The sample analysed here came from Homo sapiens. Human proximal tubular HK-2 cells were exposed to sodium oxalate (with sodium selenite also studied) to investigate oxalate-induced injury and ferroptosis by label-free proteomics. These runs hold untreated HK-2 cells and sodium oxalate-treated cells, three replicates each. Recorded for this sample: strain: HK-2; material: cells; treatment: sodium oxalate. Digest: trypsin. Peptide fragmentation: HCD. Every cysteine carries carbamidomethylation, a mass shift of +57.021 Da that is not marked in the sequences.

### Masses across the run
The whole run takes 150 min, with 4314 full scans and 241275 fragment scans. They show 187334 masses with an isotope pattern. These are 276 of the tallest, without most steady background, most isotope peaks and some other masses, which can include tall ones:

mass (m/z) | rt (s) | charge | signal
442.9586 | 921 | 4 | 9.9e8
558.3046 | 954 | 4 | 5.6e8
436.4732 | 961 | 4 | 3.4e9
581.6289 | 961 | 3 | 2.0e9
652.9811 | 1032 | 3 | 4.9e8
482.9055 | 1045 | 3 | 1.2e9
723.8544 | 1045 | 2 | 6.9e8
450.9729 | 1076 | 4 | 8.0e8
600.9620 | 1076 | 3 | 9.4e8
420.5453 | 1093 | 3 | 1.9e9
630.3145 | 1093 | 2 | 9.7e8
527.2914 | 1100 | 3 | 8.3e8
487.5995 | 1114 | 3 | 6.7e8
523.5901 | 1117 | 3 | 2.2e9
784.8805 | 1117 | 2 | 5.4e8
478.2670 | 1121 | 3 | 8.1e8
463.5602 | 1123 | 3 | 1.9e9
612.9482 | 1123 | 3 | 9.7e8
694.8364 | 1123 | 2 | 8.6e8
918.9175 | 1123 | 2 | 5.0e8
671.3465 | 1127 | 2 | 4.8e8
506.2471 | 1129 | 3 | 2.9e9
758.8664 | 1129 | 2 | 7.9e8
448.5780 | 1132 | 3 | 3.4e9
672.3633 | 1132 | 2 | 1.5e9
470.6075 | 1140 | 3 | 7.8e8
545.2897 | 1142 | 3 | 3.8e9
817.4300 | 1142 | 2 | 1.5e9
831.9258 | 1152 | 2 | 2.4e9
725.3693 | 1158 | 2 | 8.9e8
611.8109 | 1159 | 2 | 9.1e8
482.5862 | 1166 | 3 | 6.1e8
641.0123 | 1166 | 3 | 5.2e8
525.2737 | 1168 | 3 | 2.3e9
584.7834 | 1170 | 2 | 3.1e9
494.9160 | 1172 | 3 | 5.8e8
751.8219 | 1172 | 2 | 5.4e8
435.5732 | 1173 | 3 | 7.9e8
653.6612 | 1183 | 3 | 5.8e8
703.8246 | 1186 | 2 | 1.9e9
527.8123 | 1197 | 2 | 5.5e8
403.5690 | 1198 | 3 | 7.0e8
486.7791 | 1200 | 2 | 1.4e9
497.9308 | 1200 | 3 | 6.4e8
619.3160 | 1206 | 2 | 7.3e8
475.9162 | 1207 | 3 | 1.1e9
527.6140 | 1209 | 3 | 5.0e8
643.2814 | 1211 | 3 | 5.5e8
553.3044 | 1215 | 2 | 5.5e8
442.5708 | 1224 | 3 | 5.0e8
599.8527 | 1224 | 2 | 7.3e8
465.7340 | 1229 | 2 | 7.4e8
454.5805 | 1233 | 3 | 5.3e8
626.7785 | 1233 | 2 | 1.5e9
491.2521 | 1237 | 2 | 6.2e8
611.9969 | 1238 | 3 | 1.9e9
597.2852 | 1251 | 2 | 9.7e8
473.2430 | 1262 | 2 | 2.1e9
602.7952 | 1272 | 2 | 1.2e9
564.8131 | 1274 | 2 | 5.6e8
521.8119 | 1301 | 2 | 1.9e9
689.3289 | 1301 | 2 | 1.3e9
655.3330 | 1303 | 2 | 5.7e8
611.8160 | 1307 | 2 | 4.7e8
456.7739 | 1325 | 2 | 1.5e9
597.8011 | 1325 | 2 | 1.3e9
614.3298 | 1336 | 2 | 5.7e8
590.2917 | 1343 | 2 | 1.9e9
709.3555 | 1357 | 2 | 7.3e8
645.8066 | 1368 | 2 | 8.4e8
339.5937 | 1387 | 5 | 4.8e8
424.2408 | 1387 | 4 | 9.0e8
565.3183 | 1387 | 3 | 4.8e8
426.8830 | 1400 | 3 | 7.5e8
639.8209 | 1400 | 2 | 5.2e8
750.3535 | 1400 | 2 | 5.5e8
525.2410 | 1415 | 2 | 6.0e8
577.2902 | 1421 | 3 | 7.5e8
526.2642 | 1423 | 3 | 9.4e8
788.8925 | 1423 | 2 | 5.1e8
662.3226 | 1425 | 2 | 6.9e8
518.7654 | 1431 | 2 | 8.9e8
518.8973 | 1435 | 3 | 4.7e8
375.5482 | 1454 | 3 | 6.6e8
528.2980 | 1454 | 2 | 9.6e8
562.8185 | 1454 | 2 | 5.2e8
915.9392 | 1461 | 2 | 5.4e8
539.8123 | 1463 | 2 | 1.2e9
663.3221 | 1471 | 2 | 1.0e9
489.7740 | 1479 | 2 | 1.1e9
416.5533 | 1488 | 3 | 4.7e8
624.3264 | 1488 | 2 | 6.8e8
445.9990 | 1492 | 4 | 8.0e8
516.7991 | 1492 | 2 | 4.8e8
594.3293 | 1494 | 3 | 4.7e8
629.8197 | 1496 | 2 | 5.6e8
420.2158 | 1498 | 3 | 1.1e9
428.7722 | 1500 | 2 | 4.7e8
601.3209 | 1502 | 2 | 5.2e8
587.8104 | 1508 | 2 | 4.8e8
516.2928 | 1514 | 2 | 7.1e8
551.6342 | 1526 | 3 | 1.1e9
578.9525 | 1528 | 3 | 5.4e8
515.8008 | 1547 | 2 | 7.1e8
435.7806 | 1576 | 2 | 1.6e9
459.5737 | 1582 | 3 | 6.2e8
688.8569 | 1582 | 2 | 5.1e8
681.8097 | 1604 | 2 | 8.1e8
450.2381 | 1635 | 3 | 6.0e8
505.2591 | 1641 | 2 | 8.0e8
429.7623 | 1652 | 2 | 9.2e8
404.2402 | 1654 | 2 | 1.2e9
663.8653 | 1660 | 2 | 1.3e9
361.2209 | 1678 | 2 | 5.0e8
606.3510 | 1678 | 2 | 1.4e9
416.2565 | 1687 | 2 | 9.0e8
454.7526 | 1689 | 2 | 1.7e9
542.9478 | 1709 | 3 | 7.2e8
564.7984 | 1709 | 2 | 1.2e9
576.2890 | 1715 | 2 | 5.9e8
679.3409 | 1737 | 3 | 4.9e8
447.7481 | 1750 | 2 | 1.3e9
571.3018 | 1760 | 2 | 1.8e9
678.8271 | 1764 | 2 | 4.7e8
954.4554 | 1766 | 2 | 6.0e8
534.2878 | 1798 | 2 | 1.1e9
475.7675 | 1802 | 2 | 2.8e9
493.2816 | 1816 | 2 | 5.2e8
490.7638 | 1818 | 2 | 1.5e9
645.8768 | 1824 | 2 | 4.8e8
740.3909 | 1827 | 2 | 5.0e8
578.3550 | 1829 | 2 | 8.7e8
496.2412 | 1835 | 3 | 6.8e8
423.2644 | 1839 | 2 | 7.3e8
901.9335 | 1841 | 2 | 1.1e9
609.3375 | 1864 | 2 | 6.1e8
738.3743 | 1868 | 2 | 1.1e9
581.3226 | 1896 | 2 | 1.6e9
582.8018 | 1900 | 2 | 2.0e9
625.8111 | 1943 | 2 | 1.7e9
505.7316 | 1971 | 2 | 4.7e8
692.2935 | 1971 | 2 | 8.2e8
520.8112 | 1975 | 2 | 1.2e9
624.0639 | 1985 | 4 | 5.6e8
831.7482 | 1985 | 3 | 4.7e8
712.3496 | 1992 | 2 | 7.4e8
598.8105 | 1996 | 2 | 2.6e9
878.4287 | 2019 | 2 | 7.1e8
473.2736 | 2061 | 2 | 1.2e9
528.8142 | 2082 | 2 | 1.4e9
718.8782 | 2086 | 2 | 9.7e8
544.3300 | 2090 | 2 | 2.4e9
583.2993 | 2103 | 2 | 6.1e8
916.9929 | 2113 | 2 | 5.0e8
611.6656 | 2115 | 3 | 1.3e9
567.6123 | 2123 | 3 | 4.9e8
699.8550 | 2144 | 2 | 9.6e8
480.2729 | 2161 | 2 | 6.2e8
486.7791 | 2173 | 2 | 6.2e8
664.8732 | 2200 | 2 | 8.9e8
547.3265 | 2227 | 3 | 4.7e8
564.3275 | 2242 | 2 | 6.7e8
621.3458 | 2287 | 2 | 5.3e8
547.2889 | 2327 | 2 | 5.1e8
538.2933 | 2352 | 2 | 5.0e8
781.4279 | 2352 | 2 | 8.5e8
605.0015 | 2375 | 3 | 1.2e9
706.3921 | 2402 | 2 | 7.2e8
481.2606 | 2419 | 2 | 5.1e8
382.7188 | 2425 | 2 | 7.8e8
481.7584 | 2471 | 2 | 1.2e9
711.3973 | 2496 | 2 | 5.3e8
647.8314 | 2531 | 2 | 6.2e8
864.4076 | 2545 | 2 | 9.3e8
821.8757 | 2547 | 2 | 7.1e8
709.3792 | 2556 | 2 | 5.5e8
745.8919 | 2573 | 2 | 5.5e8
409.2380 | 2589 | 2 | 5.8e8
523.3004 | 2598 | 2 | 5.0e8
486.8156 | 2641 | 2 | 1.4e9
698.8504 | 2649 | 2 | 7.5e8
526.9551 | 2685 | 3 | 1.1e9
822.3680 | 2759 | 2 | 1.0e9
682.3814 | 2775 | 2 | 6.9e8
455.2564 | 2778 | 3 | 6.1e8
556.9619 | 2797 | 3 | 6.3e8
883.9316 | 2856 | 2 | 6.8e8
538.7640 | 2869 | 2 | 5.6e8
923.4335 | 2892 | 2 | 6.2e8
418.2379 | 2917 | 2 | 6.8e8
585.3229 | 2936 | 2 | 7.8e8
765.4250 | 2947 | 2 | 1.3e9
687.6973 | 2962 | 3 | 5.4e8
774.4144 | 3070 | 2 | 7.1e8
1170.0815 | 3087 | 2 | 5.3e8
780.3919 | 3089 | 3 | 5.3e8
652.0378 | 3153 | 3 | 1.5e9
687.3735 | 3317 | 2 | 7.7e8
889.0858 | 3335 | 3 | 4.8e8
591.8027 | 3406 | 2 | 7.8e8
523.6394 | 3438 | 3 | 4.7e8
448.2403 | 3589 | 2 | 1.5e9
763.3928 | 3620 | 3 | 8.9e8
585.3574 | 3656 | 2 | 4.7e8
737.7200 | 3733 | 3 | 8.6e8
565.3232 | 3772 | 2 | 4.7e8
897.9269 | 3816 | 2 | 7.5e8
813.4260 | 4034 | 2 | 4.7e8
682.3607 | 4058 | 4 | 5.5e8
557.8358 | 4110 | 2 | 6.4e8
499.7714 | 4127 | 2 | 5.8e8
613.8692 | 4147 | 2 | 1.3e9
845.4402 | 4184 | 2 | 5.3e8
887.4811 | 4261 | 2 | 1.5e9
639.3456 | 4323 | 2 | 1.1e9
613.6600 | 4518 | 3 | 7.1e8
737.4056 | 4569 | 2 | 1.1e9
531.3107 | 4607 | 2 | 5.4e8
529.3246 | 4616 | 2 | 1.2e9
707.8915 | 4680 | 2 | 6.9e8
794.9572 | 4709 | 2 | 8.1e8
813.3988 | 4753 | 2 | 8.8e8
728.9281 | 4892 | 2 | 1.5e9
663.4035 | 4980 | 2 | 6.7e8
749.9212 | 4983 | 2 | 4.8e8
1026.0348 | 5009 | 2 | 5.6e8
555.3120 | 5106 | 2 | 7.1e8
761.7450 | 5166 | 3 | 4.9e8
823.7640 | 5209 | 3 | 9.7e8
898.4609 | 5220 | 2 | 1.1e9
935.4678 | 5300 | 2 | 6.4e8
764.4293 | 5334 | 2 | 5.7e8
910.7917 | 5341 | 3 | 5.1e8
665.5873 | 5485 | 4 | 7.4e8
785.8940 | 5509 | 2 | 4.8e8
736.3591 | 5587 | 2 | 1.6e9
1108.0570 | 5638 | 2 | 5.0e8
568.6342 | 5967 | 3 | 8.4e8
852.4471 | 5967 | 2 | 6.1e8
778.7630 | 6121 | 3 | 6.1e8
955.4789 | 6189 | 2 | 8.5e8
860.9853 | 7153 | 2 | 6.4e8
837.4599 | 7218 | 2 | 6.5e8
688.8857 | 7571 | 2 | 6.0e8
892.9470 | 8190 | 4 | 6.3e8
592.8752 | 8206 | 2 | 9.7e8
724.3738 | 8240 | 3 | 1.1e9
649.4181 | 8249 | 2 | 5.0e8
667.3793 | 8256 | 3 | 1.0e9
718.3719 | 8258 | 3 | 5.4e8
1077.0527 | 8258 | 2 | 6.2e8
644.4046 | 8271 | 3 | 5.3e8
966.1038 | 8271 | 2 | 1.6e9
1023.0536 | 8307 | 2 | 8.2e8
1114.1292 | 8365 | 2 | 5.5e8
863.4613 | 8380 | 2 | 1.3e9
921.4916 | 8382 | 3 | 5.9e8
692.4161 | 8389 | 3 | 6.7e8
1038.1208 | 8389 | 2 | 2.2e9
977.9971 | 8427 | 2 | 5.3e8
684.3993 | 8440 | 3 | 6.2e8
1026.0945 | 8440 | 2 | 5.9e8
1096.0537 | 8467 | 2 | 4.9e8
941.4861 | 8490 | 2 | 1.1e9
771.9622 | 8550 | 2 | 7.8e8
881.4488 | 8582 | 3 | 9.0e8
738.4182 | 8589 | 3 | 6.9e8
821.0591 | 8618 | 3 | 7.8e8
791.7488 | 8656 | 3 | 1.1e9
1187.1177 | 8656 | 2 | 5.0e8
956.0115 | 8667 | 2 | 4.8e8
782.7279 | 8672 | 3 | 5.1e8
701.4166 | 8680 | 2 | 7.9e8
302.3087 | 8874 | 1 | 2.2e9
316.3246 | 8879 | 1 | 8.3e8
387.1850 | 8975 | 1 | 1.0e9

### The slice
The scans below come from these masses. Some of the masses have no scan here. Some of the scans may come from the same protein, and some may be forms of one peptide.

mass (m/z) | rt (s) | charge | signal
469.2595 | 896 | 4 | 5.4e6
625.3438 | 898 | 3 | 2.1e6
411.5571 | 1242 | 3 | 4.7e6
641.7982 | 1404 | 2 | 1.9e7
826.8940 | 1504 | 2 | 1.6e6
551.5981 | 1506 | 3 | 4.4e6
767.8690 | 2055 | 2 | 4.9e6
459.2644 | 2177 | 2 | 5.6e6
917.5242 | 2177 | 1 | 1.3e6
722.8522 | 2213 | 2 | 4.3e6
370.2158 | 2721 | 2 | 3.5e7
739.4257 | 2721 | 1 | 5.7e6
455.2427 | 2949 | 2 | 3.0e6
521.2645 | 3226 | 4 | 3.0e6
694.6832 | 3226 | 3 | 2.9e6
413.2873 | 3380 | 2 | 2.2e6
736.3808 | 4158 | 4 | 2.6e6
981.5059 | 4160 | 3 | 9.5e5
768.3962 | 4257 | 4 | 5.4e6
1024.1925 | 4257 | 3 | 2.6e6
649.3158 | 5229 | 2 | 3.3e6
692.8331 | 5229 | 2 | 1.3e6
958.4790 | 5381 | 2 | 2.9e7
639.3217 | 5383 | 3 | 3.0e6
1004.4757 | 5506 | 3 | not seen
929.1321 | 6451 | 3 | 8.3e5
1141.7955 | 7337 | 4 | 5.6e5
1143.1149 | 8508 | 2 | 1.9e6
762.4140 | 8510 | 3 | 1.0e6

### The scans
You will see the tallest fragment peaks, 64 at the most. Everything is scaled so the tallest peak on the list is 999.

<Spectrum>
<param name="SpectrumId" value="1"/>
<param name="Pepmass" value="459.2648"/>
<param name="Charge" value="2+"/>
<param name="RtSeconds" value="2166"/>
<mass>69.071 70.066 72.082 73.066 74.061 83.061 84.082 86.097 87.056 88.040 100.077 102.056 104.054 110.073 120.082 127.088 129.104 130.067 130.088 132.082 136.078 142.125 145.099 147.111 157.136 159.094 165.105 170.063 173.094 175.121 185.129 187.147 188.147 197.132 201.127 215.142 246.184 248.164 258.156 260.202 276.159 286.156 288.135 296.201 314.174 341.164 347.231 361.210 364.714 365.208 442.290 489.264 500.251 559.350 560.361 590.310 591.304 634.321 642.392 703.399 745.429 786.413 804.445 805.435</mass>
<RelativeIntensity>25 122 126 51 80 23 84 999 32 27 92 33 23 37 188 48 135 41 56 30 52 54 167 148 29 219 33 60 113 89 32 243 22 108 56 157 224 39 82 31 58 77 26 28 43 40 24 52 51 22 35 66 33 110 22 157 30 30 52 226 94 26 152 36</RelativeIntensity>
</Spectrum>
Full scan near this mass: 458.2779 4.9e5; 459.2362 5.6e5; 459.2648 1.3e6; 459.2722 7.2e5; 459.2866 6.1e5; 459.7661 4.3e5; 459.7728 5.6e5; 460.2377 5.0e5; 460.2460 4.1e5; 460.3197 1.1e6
ID: ATWVVDVK
ID confidence: 0.98
Peak annotations: 72.082 [immonium V], 74.061 [immonium T], 84.082 [immonium K-NH3], 88.040 [immonium D], 129.104 [y1-H2O], 130.088 [y1-NH3], 145.099 [a2], 147.111 [y1], 159.094 [immonium W], 173.094 [b2], 246.184 [y2], 314.174 [int(VVD)], 341.164 [b3-H2O], 361.210 [y3], 500.251 [int(WVVD)], 559.350 [y5], 745.429 [y6]

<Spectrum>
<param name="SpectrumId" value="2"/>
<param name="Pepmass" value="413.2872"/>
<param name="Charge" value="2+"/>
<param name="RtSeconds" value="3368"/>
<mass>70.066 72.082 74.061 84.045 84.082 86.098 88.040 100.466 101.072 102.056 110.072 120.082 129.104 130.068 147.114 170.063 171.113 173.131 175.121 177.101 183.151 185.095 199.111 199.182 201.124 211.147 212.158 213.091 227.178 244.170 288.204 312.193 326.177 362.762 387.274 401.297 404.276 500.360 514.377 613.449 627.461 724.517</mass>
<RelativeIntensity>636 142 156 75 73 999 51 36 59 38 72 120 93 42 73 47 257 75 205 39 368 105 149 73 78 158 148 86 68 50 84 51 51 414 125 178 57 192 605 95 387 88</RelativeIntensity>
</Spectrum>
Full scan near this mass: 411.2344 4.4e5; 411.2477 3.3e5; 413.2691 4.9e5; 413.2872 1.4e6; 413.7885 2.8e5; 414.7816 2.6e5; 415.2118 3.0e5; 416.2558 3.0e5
ID: TPILLIR
ID confidence: 0.98
Peak annotations: 70.066 [immonium P], 74.061 [a1], 86.098 [immonium L/I], 171.113 [a2], 175.121 [y1], 183.151 [int(PI-CO)], 199.111 [b2], 199.182 [int(IL-CO)], 211.147 [int(PI)], 227.178 [int(IL)], 288.204 [y2], 312.193 [b3], 362.762 [y6^2+], 401.297 [y3], 404.276 [prec-H2O^2+], 514.377 [y4], 627.461 [y5], 724.517 [y6]

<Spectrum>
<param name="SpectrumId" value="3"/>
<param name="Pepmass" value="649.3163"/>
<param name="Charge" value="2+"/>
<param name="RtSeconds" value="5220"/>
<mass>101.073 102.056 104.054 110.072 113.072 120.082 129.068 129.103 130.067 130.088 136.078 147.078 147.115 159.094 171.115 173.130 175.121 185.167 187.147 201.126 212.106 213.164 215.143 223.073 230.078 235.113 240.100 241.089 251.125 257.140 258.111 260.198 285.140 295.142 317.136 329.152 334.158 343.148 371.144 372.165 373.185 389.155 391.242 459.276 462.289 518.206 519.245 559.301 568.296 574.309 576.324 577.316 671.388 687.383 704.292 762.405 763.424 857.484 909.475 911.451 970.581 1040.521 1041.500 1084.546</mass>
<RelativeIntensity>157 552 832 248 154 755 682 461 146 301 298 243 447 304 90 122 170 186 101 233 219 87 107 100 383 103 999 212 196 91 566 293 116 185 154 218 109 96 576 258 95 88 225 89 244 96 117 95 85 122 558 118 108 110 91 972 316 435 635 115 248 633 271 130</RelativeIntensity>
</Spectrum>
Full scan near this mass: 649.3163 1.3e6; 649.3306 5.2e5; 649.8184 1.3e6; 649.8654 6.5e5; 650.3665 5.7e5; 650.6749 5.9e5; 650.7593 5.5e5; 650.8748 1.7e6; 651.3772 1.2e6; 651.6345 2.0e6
ID: EQMFWNAMLK
ID confidence: 0.99
Peak annotations: 101.073 [immonium Q], 102.056 [a1], 104.054 [immonium M], 120.082 [immonium F], 129.103 [y1-H2O], 130.088 [y1-NH3], 147.115 [y1], 159.094 [immonium W], 240.100 [b2-H2O], 258.111 [b2], 260.198 [y2], 334.158 [int(FW)], 371.144 [b3-H2O], 389.155 [b3], 391.242 [y3], 519.245 [int(FWNA)], 559.301 [y5-NH3], 576.324 [y5], 704.292 [b5-H2O], 762.405 [y6], 909.475 [y7], 1040.521 [y8]

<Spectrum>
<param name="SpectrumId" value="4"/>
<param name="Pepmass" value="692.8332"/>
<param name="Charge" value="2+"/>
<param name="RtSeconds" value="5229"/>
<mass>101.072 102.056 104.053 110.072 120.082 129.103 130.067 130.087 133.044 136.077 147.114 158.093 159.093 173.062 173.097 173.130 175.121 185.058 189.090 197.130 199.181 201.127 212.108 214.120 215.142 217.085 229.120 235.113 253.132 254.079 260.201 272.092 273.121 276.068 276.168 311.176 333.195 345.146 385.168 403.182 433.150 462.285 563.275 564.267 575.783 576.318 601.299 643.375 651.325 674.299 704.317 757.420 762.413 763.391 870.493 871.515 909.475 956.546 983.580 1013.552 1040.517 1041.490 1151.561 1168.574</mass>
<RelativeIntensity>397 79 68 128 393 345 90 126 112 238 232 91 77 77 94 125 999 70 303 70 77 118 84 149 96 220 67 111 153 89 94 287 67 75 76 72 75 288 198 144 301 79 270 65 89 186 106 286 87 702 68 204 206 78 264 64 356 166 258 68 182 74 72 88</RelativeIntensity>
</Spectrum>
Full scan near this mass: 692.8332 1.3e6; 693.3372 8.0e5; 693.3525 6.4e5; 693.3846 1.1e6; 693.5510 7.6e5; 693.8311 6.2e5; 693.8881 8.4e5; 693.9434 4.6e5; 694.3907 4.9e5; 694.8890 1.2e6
Relative to scan 3, this peptide measures about 87.03 Da heavier. The two peak together, so the shorter may have broken off the longer in the ion source. Recurring here: that scan's y1, y2, y5, y6, y7 and y8. Moved by the same mass: that scan's b2 to 345.146 (b3 here).
ID: SEQMFWNAMLK
ID confidence: 0.99
Peak annotations: 101.072 [immonium Q], 102.056 [immonium E], 104.053 [immonium M], 120.082 [immonium F], 129.103 [y1-H2O], 130.087 [y1-NH3], 147.114 [y1], 159.093 [immonium W], 189.090 [a2], 217.085 [b2], 260.201 [y2], 345.146 [b3], 462.285 [y4], 576.318 [y5], 762.413 [y6], 909.475 [y7], 1040.517 [y8], 1151.561 [y9-NH3], 1168.574 [y9]

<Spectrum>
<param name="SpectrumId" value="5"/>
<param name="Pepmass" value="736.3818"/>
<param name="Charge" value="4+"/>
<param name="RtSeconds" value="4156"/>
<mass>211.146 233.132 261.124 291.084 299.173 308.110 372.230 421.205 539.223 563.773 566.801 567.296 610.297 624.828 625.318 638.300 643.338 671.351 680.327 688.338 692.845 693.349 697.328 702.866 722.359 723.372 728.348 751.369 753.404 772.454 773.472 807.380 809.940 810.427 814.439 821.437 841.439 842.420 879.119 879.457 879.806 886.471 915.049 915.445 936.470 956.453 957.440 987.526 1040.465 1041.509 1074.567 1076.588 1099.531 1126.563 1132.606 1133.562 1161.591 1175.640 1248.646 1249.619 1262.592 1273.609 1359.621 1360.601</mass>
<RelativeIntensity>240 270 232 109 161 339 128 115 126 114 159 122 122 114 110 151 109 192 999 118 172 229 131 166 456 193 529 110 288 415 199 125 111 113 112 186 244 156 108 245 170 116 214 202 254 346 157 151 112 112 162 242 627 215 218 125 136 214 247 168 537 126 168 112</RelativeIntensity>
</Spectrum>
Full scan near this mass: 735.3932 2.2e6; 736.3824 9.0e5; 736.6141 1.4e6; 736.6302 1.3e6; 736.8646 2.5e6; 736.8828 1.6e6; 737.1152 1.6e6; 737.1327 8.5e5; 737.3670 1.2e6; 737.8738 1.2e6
ID: FCLQNAQHDPLLTGVSSSTNPFRPQK
ID confidence: 0.90
Peak annotations: 308.110 [b2], 372.230 [y3], 624.828 [y11^2+], 702.866 [y13^2+], 753.404 [y14^2+], 772.454 [y6], 809.940 [y15^2+], 841.439 [y23^3+], 879.119 [y24^3+], 879.457 [y24^3+ isotope], 987.526 [y8], 1074.567 [y9], 1161.591 [y10], 1248.646 [y11]

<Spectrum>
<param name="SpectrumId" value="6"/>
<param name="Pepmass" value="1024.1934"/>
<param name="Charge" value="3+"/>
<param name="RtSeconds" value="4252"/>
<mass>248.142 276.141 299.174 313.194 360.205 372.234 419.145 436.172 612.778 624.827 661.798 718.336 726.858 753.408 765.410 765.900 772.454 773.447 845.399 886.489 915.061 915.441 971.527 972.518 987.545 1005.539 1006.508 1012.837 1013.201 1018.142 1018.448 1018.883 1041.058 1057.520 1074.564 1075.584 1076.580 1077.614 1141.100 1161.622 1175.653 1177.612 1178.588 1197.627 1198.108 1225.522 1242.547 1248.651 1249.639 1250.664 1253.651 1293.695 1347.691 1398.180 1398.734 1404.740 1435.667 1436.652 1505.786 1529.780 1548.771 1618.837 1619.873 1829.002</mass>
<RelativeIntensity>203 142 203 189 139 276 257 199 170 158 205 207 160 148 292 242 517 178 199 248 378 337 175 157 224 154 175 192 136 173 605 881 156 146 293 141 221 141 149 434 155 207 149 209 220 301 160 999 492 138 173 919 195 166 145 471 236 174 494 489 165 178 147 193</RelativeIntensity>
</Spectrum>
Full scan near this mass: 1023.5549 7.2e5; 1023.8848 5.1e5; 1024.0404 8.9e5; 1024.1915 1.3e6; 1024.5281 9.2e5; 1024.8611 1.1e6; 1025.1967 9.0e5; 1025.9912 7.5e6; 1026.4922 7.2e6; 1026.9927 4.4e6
Relative to scan 5, the neutral mass is about 128.06 Da heavier. The peaks in common include scan 5's y3, y6, y8, y9, y11, y11^2+ and y14^2+. Shifted by that mass: scan 5's b2 to 436.172 (b3 here).
ID: QFCLQNAQHDPLLTGVSSSTNPFRPQK
ID confidence: 0.99
Peak annotations: 248.142 [a2], 276.141 [b2], 372.234 [y3], 419.145 [b3-NH3], 436.172 [b3], 612.778 [b10-H2O^2+], 624.827 [y11^2+], 661.798 [b11-NH3^2+], 718.336 [b12-NH3^2+], 726.858 [b12^2+], 753.408 [y14^2+], 772.454 [y6], 886.489 [y7], 972.518 [y18^2+], 987.545 [y8], 1041.058 [y19^2+], 1074.564 [y9], 1161.622 [y10], 1197.627 [y22^2+], 1225.522 [b10-NH3], 1242.547 [b10], 1248.651 [y11], 1347.691 [y12], 1398.180 [y25^2+], 1404.740 [y13], 1435.667 [b12-NH3], 1505.786 [y14], 1548.771 [b13-NH3], 1618.837 [y15], 1829.002 [y17]

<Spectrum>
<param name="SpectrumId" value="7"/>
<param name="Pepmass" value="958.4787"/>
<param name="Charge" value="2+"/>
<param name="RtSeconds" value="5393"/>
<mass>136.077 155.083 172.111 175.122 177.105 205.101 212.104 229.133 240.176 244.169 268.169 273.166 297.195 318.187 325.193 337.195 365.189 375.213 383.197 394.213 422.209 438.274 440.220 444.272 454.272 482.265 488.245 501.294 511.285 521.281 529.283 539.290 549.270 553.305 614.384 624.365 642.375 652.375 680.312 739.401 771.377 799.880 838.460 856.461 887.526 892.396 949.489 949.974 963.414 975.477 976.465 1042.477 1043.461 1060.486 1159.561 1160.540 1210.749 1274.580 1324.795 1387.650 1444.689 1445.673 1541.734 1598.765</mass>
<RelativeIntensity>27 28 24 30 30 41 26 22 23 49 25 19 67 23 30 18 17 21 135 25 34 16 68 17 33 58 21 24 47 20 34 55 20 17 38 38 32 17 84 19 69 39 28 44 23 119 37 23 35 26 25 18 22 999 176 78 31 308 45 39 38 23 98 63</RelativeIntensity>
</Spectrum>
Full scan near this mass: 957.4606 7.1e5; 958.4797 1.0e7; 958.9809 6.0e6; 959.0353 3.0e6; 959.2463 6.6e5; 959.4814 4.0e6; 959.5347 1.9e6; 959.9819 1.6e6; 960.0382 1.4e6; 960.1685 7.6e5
ID: GFIGPGIDVPAPDMSTGER
ID confidence: 0.99
Peak annotations: 155.083 [int(GP)], 175.122 [y1], 177.105 [a2], 205.101 [b2], 212.104 [int(GPG)], 268.169 [int(IGP)], 318.187 [b3], 325.193 [int(IGPG)], 375.213 [b4], 383.197 [int(PGID)], 482.265 [int(PGIDV)], 529.283 [b6], 549.270 [y5], 624.365 [b7-H2O], 642.375 [b7], 680.312 [y6], 771.377 [y15^2+], 799.880 [y16^2+], 838.460 [b9-H2O], 856.461 [b9], 892.396 [y8], 949.489 [prec-H2O^2+], 949.974 [prec-NH3^2+], 963.414 [y9], 1042.477 [y10-H2O], 1043.461 [y10-NH3], 1060.486 [y10], 1159.561 [y11], 1274.580 [y12], 1387.650 [y13], 1444.689 [y14], 1541.734 [y15], 1598.765 [y16]

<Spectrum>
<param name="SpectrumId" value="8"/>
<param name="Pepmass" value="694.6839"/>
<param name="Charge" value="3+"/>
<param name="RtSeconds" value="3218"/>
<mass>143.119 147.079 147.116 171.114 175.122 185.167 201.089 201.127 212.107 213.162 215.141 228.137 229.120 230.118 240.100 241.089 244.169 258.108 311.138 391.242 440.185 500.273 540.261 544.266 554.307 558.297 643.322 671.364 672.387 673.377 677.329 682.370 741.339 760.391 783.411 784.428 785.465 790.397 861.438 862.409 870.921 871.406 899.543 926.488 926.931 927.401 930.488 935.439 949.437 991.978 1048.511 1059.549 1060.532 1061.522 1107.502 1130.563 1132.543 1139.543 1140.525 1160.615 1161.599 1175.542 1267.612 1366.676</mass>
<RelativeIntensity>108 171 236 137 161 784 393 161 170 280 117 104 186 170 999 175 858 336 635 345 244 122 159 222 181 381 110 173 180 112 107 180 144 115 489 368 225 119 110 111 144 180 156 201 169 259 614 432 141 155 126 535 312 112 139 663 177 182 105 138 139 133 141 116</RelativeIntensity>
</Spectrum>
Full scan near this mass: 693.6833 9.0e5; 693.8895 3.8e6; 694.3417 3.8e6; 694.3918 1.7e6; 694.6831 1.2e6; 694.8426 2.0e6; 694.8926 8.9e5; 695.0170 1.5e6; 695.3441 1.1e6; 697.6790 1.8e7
ID: VIECDVVKDYAFVHMEK
ID confidence: 0.99
Peak annotations: 147.116 [y1], 185.167 [a2], 213.162 [b2], 544.266 [y4], 643.322 [y5], 790.397 [y6], 861.438 [y7], 862.409 [y14-NH3^2+], 870.921 [y14^2+], 926.488 [b8-NH3], 926.931 [y15-NH3^2+], 935.439 [y15^2+], 991.978 [y16^2+], 1139.543 [y9], 1267.612 [y10], 1366.676 [y11]

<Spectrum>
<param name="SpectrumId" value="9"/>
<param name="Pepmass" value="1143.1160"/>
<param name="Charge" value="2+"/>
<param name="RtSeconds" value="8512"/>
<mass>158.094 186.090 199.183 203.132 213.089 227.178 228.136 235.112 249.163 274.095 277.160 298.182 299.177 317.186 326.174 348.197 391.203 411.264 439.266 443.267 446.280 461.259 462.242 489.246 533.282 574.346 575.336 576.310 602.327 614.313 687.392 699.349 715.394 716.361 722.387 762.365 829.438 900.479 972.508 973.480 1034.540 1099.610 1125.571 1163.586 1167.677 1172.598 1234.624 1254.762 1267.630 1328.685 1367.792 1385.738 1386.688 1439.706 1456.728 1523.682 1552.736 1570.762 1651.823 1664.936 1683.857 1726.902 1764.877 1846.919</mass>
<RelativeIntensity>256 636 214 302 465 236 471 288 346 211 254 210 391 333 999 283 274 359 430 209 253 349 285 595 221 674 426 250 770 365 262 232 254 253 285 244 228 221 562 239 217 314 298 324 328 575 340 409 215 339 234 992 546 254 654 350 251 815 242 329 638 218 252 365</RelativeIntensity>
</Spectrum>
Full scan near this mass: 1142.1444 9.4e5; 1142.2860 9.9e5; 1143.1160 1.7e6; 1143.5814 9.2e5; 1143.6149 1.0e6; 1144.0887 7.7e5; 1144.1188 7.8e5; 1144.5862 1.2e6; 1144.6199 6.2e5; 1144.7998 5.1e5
ID: IPDLYLNAGGVTVSYFEWLK
ID confidence: 0.99
Peak annotations: 298.182 [a3], 326.174 [b3], 446.280 [y3], 602.327 [b5], 715.394 [b6], 716.361 [int(PDLYLN)], 722.387 [y5], 829.438 [b7], 900.479 [b8], 1172.598 [y9], 1328.685 [y11], 1439.706 [y13-NH3], 1456.728 [y13], 1570.762 [y14], 1683.857 [y15], 1846.919 [y16]

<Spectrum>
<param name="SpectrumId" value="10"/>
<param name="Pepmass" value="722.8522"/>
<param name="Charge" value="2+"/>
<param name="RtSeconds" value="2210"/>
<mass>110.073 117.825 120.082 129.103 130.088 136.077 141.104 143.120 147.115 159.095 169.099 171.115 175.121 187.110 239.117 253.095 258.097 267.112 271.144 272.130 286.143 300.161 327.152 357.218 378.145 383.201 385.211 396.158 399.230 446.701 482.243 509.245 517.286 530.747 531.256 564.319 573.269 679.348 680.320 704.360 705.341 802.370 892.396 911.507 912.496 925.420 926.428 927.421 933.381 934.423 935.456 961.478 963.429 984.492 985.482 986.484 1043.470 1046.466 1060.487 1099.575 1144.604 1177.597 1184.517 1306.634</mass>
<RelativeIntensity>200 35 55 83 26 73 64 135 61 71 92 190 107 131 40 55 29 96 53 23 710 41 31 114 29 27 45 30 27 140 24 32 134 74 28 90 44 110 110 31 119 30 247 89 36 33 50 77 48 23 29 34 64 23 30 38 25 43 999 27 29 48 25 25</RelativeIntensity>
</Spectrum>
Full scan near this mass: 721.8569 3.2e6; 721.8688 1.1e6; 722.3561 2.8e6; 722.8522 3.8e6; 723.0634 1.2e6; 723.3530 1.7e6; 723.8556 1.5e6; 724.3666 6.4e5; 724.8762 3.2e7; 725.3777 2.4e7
Against scan 7, the neutral mass is about 471.25 Da lighter. Shared peaks include that scan's y1, y8, y9 and y10. Moved by the same mass: that scan's b9 to 385.211 (b4 here).
ID: GIDVPAPDMSTGER
ID confidence: 0.90
Peak annotations: 141.104 [int(PA-CO)], 143.120 [a2], 169.099 [int(PA)], 171.115 [b2], 175.121 [y1], 286.143 [b3], 357.218 [a4], 385.211 [b4], 446.701 [y8^2+], 530.747 [y10^2+], 531.256 [y5-H2O], 892.396 [y8], 963.429 [y9], 1060.487 [y10]

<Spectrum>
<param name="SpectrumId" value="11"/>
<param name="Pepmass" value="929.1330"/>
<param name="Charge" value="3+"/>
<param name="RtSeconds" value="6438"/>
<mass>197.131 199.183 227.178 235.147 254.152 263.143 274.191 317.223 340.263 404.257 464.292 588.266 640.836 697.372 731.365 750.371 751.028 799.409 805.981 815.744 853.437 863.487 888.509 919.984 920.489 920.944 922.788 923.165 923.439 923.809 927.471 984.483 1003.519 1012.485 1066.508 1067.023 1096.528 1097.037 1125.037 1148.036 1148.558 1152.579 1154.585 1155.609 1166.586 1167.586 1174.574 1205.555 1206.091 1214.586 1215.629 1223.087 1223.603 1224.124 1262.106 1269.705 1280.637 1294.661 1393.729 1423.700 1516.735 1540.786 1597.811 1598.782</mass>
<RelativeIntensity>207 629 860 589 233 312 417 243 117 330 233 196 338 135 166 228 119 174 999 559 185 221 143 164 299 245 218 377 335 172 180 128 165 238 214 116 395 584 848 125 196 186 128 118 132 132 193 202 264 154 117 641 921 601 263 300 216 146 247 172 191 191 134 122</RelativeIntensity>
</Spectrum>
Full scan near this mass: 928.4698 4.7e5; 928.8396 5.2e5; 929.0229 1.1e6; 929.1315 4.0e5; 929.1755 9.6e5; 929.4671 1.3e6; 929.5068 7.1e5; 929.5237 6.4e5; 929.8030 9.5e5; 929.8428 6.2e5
ID: YVIDYYDGGEVNKDYQFTILDVR
ID confidence: 0.75
Peak annotations: 235.147 [a2], 263.143 [b2], 274.191 [y2], 863.487 [y7], 923.439 [prec-NH3^3+], 927.471 [y16^2+], 1066.508 [y18^2+], 1148.036 [y19^2+], 1205.555 [y20^2+], 1262.106 [y21^2+]

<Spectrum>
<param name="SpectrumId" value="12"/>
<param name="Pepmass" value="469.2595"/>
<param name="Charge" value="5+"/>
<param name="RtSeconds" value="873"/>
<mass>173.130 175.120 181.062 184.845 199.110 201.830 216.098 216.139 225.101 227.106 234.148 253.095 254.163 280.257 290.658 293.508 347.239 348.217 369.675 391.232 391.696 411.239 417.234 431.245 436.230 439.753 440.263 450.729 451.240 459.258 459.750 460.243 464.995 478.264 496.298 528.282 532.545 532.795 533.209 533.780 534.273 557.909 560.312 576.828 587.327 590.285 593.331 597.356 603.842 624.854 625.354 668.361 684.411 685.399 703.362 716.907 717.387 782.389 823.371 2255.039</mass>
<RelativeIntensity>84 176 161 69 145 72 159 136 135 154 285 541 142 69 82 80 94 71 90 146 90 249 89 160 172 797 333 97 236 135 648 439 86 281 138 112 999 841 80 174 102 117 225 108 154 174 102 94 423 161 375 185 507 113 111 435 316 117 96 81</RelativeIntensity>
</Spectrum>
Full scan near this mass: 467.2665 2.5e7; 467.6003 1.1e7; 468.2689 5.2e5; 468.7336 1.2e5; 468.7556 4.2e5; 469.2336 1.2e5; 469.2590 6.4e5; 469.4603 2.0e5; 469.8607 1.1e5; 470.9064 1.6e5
ID: SQPRPESKPESQIPPQRPQR
ID confidence: 0.99
Peak annotations: 175.120 [y1], 216.098 [b2], 293.508 [y7^3+], 391.232 [y6^2+], 391.696 [b7^2+], 431.245 [y7-NH3^2+], 439.753 [y7^2+], 451.240 [b4-H2O], 478.264 [y12^3+], 496.298 [y8^2+], 560.312 [y9^2+], 603.842 [y10^2+], 668.361 [y11^2+], 782.389 [b7]

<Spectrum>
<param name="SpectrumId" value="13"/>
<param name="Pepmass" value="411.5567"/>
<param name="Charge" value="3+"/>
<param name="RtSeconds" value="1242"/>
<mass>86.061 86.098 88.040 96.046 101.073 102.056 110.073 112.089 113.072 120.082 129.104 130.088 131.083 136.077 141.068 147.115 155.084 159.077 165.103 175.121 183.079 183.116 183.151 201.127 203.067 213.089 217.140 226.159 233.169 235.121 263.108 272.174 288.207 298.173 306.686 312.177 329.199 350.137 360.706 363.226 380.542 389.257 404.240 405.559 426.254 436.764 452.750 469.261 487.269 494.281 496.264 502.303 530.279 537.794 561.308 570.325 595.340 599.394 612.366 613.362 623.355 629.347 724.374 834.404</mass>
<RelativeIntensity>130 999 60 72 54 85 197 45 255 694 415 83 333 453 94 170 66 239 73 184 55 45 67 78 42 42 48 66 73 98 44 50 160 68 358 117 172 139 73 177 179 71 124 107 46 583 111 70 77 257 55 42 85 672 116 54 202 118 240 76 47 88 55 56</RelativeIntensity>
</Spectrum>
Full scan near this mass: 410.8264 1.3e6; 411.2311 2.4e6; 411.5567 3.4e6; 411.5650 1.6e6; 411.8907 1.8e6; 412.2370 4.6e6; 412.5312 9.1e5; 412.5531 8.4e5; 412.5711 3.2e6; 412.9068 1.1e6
ID: GTSDFLPSRPR
ID confidence: 0.99
Peak annotations: 86.098 [immonium L/I], 88.040 [immonium D], 112.089 [immonium R-NH3], 120.082 [immonium F], 131.083 [a2], 141.068 [b2-H2O], 159.077 [b2], 175.121 [y1], 203.067 [int(SD)], 272.174 [y2], 298.173 [y5-NH3^2+], 306.686 [y5^2+], 350.137 [int(SDF)], 363.226 [y6^2+], 405.559 [prec-H2O^3+], 436.764 [y7^2+], 494.281 [y8^2+], 537.794 [y9^2+], 595.340 [y5-NH3], 612.366 [y5]

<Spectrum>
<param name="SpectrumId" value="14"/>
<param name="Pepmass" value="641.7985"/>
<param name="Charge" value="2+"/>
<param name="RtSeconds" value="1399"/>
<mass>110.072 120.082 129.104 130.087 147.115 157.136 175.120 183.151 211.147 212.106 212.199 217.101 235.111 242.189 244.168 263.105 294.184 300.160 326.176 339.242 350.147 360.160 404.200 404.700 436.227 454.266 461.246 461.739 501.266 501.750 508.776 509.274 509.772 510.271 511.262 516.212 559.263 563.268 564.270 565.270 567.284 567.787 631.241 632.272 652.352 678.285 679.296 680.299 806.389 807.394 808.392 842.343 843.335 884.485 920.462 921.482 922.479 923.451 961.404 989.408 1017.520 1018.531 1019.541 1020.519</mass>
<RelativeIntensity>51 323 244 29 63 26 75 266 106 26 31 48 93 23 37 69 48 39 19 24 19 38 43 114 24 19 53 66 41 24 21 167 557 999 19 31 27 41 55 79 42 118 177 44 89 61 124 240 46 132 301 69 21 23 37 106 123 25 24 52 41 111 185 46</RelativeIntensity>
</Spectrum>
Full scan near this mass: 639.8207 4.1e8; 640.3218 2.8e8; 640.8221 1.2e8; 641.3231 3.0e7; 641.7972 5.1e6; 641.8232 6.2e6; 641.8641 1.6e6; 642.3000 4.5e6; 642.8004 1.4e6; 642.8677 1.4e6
ID: DREDDPNFFK
ID confidence: 0.80
Peak annotations: 120.082 [immonium F], 129.104 [y1-H2O], 130.087 [y1-NH3], 147.115 [y1], 294.184 [y2], 516.212 [b4], 631.241 [b5], 652.352 [y5], 842.343 [b7], 989.408 [b8]

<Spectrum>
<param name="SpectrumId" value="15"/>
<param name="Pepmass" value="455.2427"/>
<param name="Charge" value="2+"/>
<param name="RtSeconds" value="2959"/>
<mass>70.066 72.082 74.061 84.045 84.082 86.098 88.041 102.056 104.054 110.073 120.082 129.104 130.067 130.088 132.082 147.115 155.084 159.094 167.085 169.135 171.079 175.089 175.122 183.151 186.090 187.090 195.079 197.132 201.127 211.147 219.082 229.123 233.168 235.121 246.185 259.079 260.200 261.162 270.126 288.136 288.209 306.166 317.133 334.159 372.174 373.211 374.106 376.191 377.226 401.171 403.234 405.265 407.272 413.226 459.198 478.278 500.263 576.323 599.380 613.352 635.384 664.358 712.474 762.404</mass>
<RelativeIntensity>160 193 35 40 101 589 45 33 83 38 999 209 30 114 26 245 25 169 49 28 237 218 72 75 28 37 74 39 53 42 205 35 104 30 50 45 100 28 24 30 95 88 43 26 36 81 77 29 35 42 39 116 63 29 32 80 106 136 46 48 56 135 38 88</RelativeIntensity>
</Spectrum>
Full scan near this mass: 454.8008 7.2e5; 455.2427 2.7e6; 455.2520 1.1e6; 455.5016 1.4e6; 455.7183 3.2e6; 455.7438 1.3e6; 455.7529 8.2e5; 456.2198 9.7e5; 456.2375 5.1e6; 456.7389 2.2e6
ID: FWNAMLK
ID confidence: 0.50
Peak annotations: 84.082 [immonium K-NH3], 86.098 [immonium L/I], 104.054 [immonium M], 120.082 [immonium F], 129.104 [y1-H2O], 130.088 [y1-NH3], 147.115 [y1], 159.094 [immonium W], 186.090 [int(NA)], 260.200 [y2], 306.166 [a2], 317.133 [int(NAM)], 334.159 [b2], 576.323 [y5], 762.404 [y6]

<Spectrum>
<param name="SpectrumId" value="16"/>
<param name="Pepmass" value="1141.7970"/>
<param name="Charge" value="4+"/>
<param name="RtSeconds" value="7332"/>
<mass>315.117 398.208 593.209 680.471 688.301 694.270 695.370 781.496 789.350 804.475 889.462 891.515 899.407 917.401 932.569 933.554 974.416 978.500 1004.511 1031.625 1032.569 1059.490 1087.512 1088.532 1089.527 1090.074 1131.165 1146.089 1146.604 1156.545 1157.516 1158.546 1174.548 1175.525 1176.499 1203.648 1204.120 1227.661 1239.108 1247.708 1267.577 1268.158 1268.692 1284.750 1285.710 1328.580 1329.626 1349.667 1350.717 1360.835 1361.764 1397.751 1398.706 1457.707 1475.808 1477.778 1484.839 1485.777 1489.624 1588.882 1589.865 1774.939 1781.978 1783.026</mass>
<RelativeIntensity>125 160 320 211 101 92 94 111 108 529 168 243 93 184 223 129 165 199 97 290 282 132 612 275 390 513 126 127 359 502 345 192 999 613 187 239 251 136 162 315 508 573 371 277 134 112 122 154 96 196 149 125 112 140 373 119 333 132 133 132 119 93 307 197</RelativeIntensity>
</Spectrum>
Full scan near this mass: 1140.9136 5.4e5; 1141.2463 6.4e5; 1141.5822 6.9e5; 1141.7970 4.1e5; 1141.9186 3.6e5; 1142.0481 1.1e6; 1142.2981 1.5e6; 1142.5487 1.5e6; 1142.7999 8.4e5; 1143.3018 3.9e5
ID: FACTAHTQGLSPGCYDTYGADIDCQWIDITDVKPGNYILK
ID confidence: 0.90
Peak annotations: 789.350 [b7], 804.475 [y7], 917.401 [b8], 932.569 [y8], 974.416 [b9], 1031.625 [y9], 1087.512 [b10], 1089.527 [y18^2+], 1146.089 [y19^2+], 1157.516 [b11-NH3], 1174.548 [b11], 1239.108 [y21^2+], 1247.708 [y11], 1328.580 [b13], 1475.808 [y13], 1588.882 [y14], 1774.939 [y15]

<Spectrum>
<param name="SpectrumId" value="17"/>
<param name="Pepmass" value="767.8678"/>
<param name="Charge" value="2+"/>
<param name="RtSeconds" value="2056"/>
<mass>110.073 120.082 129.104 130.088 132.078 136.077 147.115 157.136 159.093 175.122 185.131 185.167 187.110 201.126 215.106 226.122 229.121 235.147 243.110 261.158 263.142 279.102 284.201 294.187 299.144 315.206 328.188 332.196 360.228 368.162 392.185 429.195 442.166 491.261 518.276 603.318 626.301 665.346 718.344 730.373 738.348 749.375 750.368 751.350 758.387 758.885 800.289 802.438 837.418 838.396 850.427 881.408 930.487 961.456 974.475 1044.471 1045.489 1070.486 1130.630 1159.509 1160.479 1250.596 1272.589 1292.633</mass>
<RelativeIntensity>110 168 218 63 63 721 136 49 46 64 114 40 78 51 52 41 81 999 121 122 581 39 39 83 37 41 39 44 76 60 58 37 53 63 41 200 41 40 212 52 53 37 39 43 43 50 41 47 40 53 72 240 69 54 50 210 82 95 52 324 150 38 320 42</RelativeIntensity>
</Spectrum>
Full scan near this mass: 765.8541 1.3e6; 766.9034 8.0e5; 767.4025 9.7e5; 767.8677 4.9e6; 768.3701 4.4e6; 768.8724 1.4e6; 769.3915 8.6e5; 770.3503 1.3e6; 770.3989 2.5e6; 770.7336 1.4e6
ID: YVIDYYDGGEVNK
ID confidence: 0.99
Peak annotations: 129.104 [y1-H2O], 130.088 [y1-NH3], 136.077 [immonium Y], 147.115 [y1], 201.126 [int(ID-CO)], 229.121 [int(ID)], 235.147 [a2], 261.158 [y2], 263.142 [b2], 279.102 [int(DY)], 328.188 [int(VID)], 360.228 [y3], 392.185 [int(IDY)], 442.166 [int(DYY)], 491.261 [b4], 603.318 [y6], 718.344 [y7], 881.408 [y8], 1044.471 [y9], 1159.509 [y10], 1272.589 [y11]

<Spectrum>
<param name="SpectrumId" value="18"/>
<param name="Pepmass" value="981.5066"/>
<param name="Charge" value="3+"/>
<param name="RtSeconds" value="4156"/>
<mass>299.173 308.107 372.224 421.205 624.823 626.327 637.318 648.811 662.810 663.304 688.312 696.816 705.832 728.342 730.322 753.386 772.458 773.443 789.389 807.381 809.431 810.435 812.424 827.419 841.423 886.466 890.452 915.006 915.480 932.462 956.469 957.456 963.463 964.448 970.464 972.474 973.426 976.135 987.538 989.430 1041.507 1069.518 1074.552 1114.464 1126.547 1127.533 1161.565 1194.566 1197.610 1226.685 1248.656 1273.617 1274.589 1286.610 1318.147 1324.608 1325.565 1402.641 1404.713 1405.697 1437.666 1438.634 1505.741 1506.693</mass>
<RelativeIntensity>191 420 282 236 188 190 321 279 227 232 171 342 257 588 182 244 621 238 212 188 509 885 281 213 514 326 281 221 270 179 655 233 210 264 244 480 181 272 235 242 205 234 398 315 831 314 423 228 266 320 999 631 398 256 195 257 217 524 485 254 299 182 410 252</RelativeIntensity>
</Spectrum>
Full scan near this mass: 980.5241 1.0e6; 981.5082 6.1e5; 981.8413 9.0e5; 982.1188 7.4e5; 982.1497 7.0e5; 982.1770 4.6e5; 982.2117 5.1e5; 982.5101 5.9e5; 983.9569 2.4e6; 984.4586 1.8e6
The same neutral mass as scan 5, at another charge and at about the same time. The peaks in common include scan 5's b2, y3, y6, y8, y9, y11 and y11^2+.
ID: FCLQNAQHDPLLTGVSSSTNPFRPQK
ID confidence: 0.90
Peak annotations: 308.107 [b2], 372.224 [y3], 624.823 [y11^2+], 662.810 [b11^2+], 663.304 [b5], 753.386 [y14^2+], 772.458 [y6], 789.389 [b14-H2O^2+], 915.006 [y17^2+], 987.538 [y8], 1074.552 [y9], 1114.464 [b9], 1197.610 [y22^2+], 1248.656 [y11], 1324.608 [b11], 1404.713 [y13], 1437.666 [b12], 1505.741 [y14]

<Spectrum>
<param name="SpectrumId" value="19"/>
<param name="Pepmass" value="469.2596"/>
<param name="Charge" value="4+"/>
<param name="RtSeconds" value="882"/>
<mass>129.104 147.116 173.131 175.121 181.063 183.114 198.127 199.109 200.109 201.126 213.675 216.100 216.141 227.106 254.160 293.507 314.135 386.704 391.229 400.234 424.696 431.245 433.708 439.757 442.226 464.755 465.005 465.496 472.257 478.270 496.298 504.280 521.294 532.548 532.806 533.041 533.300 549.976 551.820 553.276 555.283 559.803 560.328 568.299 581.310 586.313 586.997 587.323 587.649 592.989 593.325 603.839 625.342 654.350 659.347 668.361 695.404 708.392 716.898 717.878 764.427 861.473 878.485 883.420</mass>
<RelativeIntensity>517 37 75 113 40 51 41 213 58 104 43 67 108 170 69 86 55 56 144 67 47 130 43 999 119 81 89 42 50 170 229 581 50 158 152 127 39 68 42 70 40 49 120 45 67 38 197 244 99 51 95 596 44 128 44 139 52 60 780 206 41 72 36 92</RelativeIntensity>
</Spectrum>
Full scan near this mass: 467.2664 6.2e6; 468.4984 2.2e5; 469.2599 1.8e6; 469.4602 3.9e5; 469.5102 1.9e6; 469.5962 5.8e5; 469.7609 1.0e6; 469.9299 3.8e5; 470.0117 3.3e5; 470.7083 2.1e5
Against scan 12, this peptide measures about 468.25 Da lighter. Recurring here: that scan's y1, y6^2+, y7^2+, y7^3+, y8^2+, y10^2+, y11^2+ and y12^3+. Moved by the same mass: that scan's b7 to 314.135 (b3 here).
ID: PESKPESQIPPQRPQR
ID confidence: 0.99
Peak annotations: 175.121 [y1], 199.109 [a2], 216.100 [int(SQ)], 227.106 [b2], 293.507 [y7^3+], 314.135 [b3], 391.229 [y6^2+], 400.234 [y3], 431.245 [y7-NH3^2+], 433.708 [b8-NH3^2+], 439.757 [y7^2+], 464.755 [prec-H2O^4+], 465.005 [prec-NH3^4+], 478.270 [y12^3+], 496.298 [y8^2+], 549.976 [y14^3+], 551.820 [y9-NH3^2+], 555.283 [int(PESQI)], 560.328 [y9^2+], 592.989 [y15^3+], 593.325 [y15^3+ isotope], 603.839 [y10^2+], 625.342 [prec^3+], 668.361 [y11^2+], 716.898 [y12^2+], 764.427 [y6-NH3], 861.473 [y7-NH3], 883.420 [b8]

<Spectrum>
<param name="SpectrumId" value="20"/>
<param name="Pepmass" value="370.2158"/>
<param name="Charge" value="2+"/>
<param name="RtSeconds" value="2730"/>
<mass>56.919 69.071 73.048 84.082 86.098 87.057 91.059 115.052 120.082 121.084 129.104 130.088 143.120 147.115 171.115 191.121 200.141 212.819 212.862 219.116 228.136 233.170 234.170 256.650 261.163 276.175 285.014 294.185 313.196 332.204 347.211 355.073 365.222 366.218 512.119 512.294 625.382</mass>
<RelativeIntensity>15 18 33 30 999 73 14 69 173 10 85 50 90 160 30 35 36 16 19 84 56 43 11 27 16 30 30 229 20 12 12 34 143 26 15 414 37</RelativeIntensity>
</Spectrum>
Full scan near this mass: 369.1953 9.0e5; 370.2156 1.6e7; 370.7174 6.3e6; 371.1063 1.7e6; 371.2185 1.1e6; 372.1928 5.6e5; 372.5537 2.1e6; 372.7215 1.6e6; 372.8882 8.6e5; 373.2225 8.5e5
ID: GGIFAFK
ID confidence: 0.98
Peak annotations: 84.082 [immonium K-NH3], 86.098 [immonium L/I], 87.057 [a2], 115.052 [b2], 120.082 [immonium F], 121.084 [immonium F isotope], 129.104 [y1-H2O], 130.088 [y1-NH3], 143.120 [int(GI-CO)], 147.115 [y1], 171.115 [int(GI)], 191.121 [int(FA-CO)], 200.141 [a3], 219.116 [int(FA)], 228.136 [b3], 233.170 [int(IF-CO)], 256.650 [y4^2+], 261.163 [int(IF)], 276.175 [y2-H2O], 294.185 [y2], 313.196 [y5^2+], 332.204 [int(IFA)], 347.211 [y3-H2O], 365.222 [y3], 512.294 [y4], 625.382 [y5]

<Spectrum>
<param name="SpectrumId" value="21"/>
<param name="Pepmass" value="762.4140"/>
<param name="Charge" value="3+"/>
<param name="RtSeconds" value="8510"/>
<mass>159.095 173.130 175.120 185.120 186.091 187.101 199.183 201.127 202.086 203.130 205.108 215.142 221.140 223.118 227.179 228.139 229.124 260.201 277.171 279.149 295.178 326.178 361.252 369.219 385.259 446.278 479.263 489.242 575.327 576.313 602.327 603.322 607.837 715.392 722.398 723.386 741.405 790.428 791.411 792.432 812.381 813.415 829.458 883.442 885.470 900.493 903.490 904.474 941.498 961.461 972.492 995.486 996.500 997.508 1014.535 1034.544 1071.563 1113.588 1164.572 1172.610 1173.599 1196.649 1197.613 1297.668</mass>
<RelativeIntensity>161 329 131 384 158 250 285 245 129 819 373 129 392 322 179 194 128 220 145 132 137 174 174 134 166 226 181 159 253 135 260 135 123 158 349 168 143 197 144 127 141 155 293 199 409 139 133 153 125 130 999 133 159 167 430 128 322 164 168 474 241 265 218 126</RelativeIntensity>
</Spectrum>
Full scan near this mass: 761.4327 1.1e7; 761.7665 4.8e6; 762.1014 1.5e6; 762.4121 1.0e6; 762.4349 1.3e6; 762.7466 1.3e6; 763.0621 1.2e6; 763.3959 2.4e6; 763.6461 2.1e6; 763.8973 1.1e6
The same neutral mass as scan 9, in a different charge state and at about the same time. Recurring here: scan 9's b3, b5, b8, y3, y5 and y9.
ID: IPDLYLNAGGVTVSYFEWLK
ID confidence: 0.98
Peak annotations: 159.095 [immonium W], 186.091 [int(AGG)], 260.201 [y2], 326.178 [b3], 446.278 [y3], 489.242 [int(PDLY)], 575.327 [y4], 602.327 [b5], 722.398 [y5], 829.458 [b7], 885.470 [y6], 900.493 [b8], 972.492 [y7], 997.508 [b10-NH3], 1014.535 [b10], 1071.563 [y8], 1172.610 [y9], 1196.649 [b12-H2O], 1197.613 [b12-NH3]

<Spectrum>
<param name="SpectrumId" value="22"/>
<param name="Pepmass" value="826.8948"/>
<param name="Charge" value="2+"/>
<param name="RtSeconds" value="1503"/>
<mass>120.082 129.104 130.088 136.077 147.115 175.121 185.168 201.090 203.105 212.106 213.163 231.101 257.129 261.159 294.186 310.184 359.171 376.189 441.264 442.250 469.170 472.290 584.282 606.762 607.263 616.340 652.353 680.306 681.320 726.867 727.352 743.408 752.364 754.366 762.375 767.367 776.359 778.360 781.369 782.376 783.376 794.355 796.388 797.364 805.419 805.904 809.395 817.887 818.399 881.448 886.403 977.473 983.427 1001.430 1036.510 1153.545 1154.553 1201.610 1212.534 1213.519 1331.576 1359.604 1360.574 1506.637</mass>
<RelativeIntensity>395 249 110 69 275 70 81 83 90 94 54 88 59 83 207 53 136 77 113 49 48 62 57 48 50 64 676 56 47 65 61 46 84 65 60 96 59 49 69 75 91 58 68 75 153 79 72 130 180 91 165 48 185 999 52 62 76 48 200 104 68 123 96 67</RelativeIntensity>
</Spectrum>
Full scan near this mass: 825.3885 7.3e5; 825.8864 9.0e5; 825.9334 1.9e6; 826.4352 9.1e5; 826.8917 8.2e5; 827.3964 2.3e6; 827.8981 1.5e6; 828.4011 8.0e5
ID: EAVADREDDPNFFK
ID confidence: 0.99
Peak annotations: 120.082 [immonium F], 129.104 [y1-H2O], 130.088 [y1-NH3], 147.115 [y1], 201.090 [b2], 212.106 [int(PN)], 294.186 [y2], 441.264 [y3], 442.250 [int(VADR)], 584.282 [y9^2+], 606.762 [b11^2+], 607.263 [b11^2+ isotope], 652.353 [y5], 680.306 [b12^2+], 762.375 [y13^2+], 817.887 [prec-H2O^2+], 886.403 [b8], 983.427 [b9-H2O], 1001.430 [b9], 1212.534 [b11], 1359.604 [b12]

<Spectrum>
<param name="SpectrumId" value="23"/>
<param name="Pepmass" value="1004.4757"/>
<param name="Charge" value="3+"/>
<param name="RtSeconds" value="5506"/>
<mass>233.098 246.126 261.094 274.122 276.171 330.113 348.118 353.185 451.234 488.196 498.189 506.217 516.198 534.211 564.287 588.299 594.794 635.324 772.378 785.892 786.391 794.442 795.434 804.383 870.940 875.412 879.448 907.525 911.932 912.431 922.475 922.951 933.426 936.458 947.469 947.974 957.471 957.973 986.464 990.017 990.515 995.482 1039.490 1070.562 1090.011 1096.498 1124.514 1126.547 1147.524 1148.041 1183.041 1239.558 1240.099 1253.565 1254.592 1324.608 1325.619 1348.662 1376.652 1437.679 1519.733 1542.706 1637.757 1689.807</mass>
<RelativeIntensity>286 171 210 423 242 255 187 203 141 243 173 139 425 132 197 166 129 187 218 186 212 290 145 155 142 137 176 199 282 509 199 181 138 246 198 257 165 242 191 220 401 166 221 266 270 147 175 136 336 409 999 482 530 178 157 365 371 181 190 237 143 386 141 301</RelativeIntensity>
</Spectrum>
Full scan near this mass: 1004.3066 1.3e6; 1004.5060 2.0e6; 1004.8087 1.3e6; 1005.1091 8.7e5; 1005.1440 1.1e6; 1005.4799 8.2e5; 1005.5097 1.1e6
ID: EMSWIADTYASTIGHYDINAHACVTGK
ID confidence: 0.99
Peak annotations: 233.098 [a2], 261.094 [b2], 330.113 [b3-H2O], 348.118 [b3], 516.198 [b4-H2O], 534.211 [b4], 564.287 [y5], 635.324 [y6], 772.378 [y7], 957.471 [y9], 957.973 [y18^2+], 1039.490 [y19^2+], 1070.562 [y10], 1090.011 [y20^2+], 1147.524 [y21^2+], 1183.041 [y22^2+], 1348.662 [y12], 1542.706 [y14], 1637.757 [y15-H2O]

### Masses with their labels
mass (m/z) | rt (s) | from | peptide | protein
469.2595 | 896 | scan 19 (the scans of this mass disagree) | PESKPESQIPPQRPQR | G3BP1
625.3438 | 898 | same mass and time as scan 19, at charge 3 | PESKPESQIPPQRPQR | G3BP1
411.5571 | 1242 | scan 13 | GTSDFLPSRPR | LOX
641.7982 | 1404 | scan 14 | DREDDPNFFK (uncertain) | GLUD1 (or a close relative), if the peptide is right
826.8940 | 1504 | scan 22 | EAVADREDDPNFFK | GLUD1
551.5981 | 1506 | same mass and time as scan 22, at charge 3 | EAVADREDDPNFFK | GLUD1
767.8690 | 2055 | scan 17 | YVIDYYDGGEVNK | HCCS
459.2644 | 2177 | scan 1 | ATWVVDVK | SCP2
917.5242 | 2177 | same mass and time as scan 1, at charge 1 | ATWVVDVK | SCP2
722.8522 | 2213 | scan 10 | GIDVPAPDMSTGER | GLUD1
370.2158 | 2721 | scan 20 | GGIFAFK | SCP2
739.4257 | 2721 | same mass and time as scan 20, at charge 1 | GGIFAFK | SCP2
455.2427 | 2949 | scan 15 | FWNAMLK (only a guess) | HCCS, if the peptide is right
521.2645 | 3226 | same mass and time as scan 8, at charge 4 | VIECDVVKDYAFVHMEK | RBM14
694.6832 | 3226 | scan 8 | VIECDVVKDYAFVHMEK | RBM14
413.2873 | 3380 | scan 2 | TPILLIR | LOX
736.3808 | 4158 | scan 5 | FCLQNAQHDPLLTGVSSSTNPFRPQK | GNG5B (or a close relative)
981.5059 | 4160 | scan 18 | FCLQNAQHDPLLTGVSSSTNPFRPQK | GNG5B (or a close relative)
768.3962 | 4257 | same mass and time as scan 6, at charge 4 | QFCLQNAQHDPLLTGVSSSTNPFRPQK | GNG5B (or a close relative)
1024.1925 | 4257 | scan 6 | QFCLQNAQHDPLLTGVSSSTNPFRPQK | GNG5B (or a close relative)
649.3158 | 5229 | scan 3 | EQMFWNAMLK | HCCS
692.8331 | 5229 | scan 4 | SEQMFWNAMLK | HCCS
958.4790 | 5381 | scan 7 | GFIGPGIDVPAPDMSTGER | GLUD1
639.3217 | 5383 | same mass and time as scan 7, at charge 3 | GFIGPGIDVPAPDMSTGER | GLUD1
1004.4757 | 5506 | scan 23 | EMSWIADTYASTIGHYDINAHACVTGK | GLUD1 (or a close relative)
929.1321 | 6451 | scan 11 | YVIDYYDGGEVNKDYQFTILDVR (uncertain) | HCCS, if the peptide is right
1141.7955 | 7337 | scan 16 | FACTAHTQGLSPGCYDTYGADIDCQWIDITDVKPGNYILK | LOX
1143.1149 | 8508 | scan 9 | IPDLYLNAGGVTVSYFEWLK | GLUD1 (or a close relative)
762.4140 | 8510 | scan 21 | IPDLYLNAGGVTVSYFEWLK | GLUD1 (or a close relative)

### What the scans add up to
- Scans 1 and 20: 2 peptides of Sterol carrier protein 2 (SCP2, P22307). These scans cover residues 456-462 and 472-479 of its 547 residues.
- Scans 2, 13 and 16: 3 peptides of Protein-lysine 6-oxidase (LOX, P28300). These scans cover residues 89-95, 273-283 and 338-377 of its 417 residues.
- Scans 3, 4 and 17: 3 peptides of Holocytochrome c-type synthase (HCCS, P53701). These scans cover residues 122-132 and 224-236 of its 268 residues. Scans 11 and 15 may belong here too.
- Scans 5, 6 and 18: 2 peptides of Guanine nucleotide-binding protein G(I)/G(S)/G(O) subunit gamma-5B (GNG5B, A0A804HLA8). These scans cover residues 37-63 of its 68 residues. Each could also come from a close relative.
- Scans 7, 9, 10, 21, 22 and 23: 5 peptides of Glutamate dehydrogenase 1, mitochondrial (GLUD1, P00367). These scans cover residues 55-68, 213-258 and 425-444 of its 558 residues. 2 of the peptides could also come from a close relative. Scan 14 may belong here too.
- Scans 12 and 19: 2 peptides of Ras GTPase-activating protein-binding protein 1 (G3BP1, Q13283). These scans cover residues 280-299 of its 466 residues.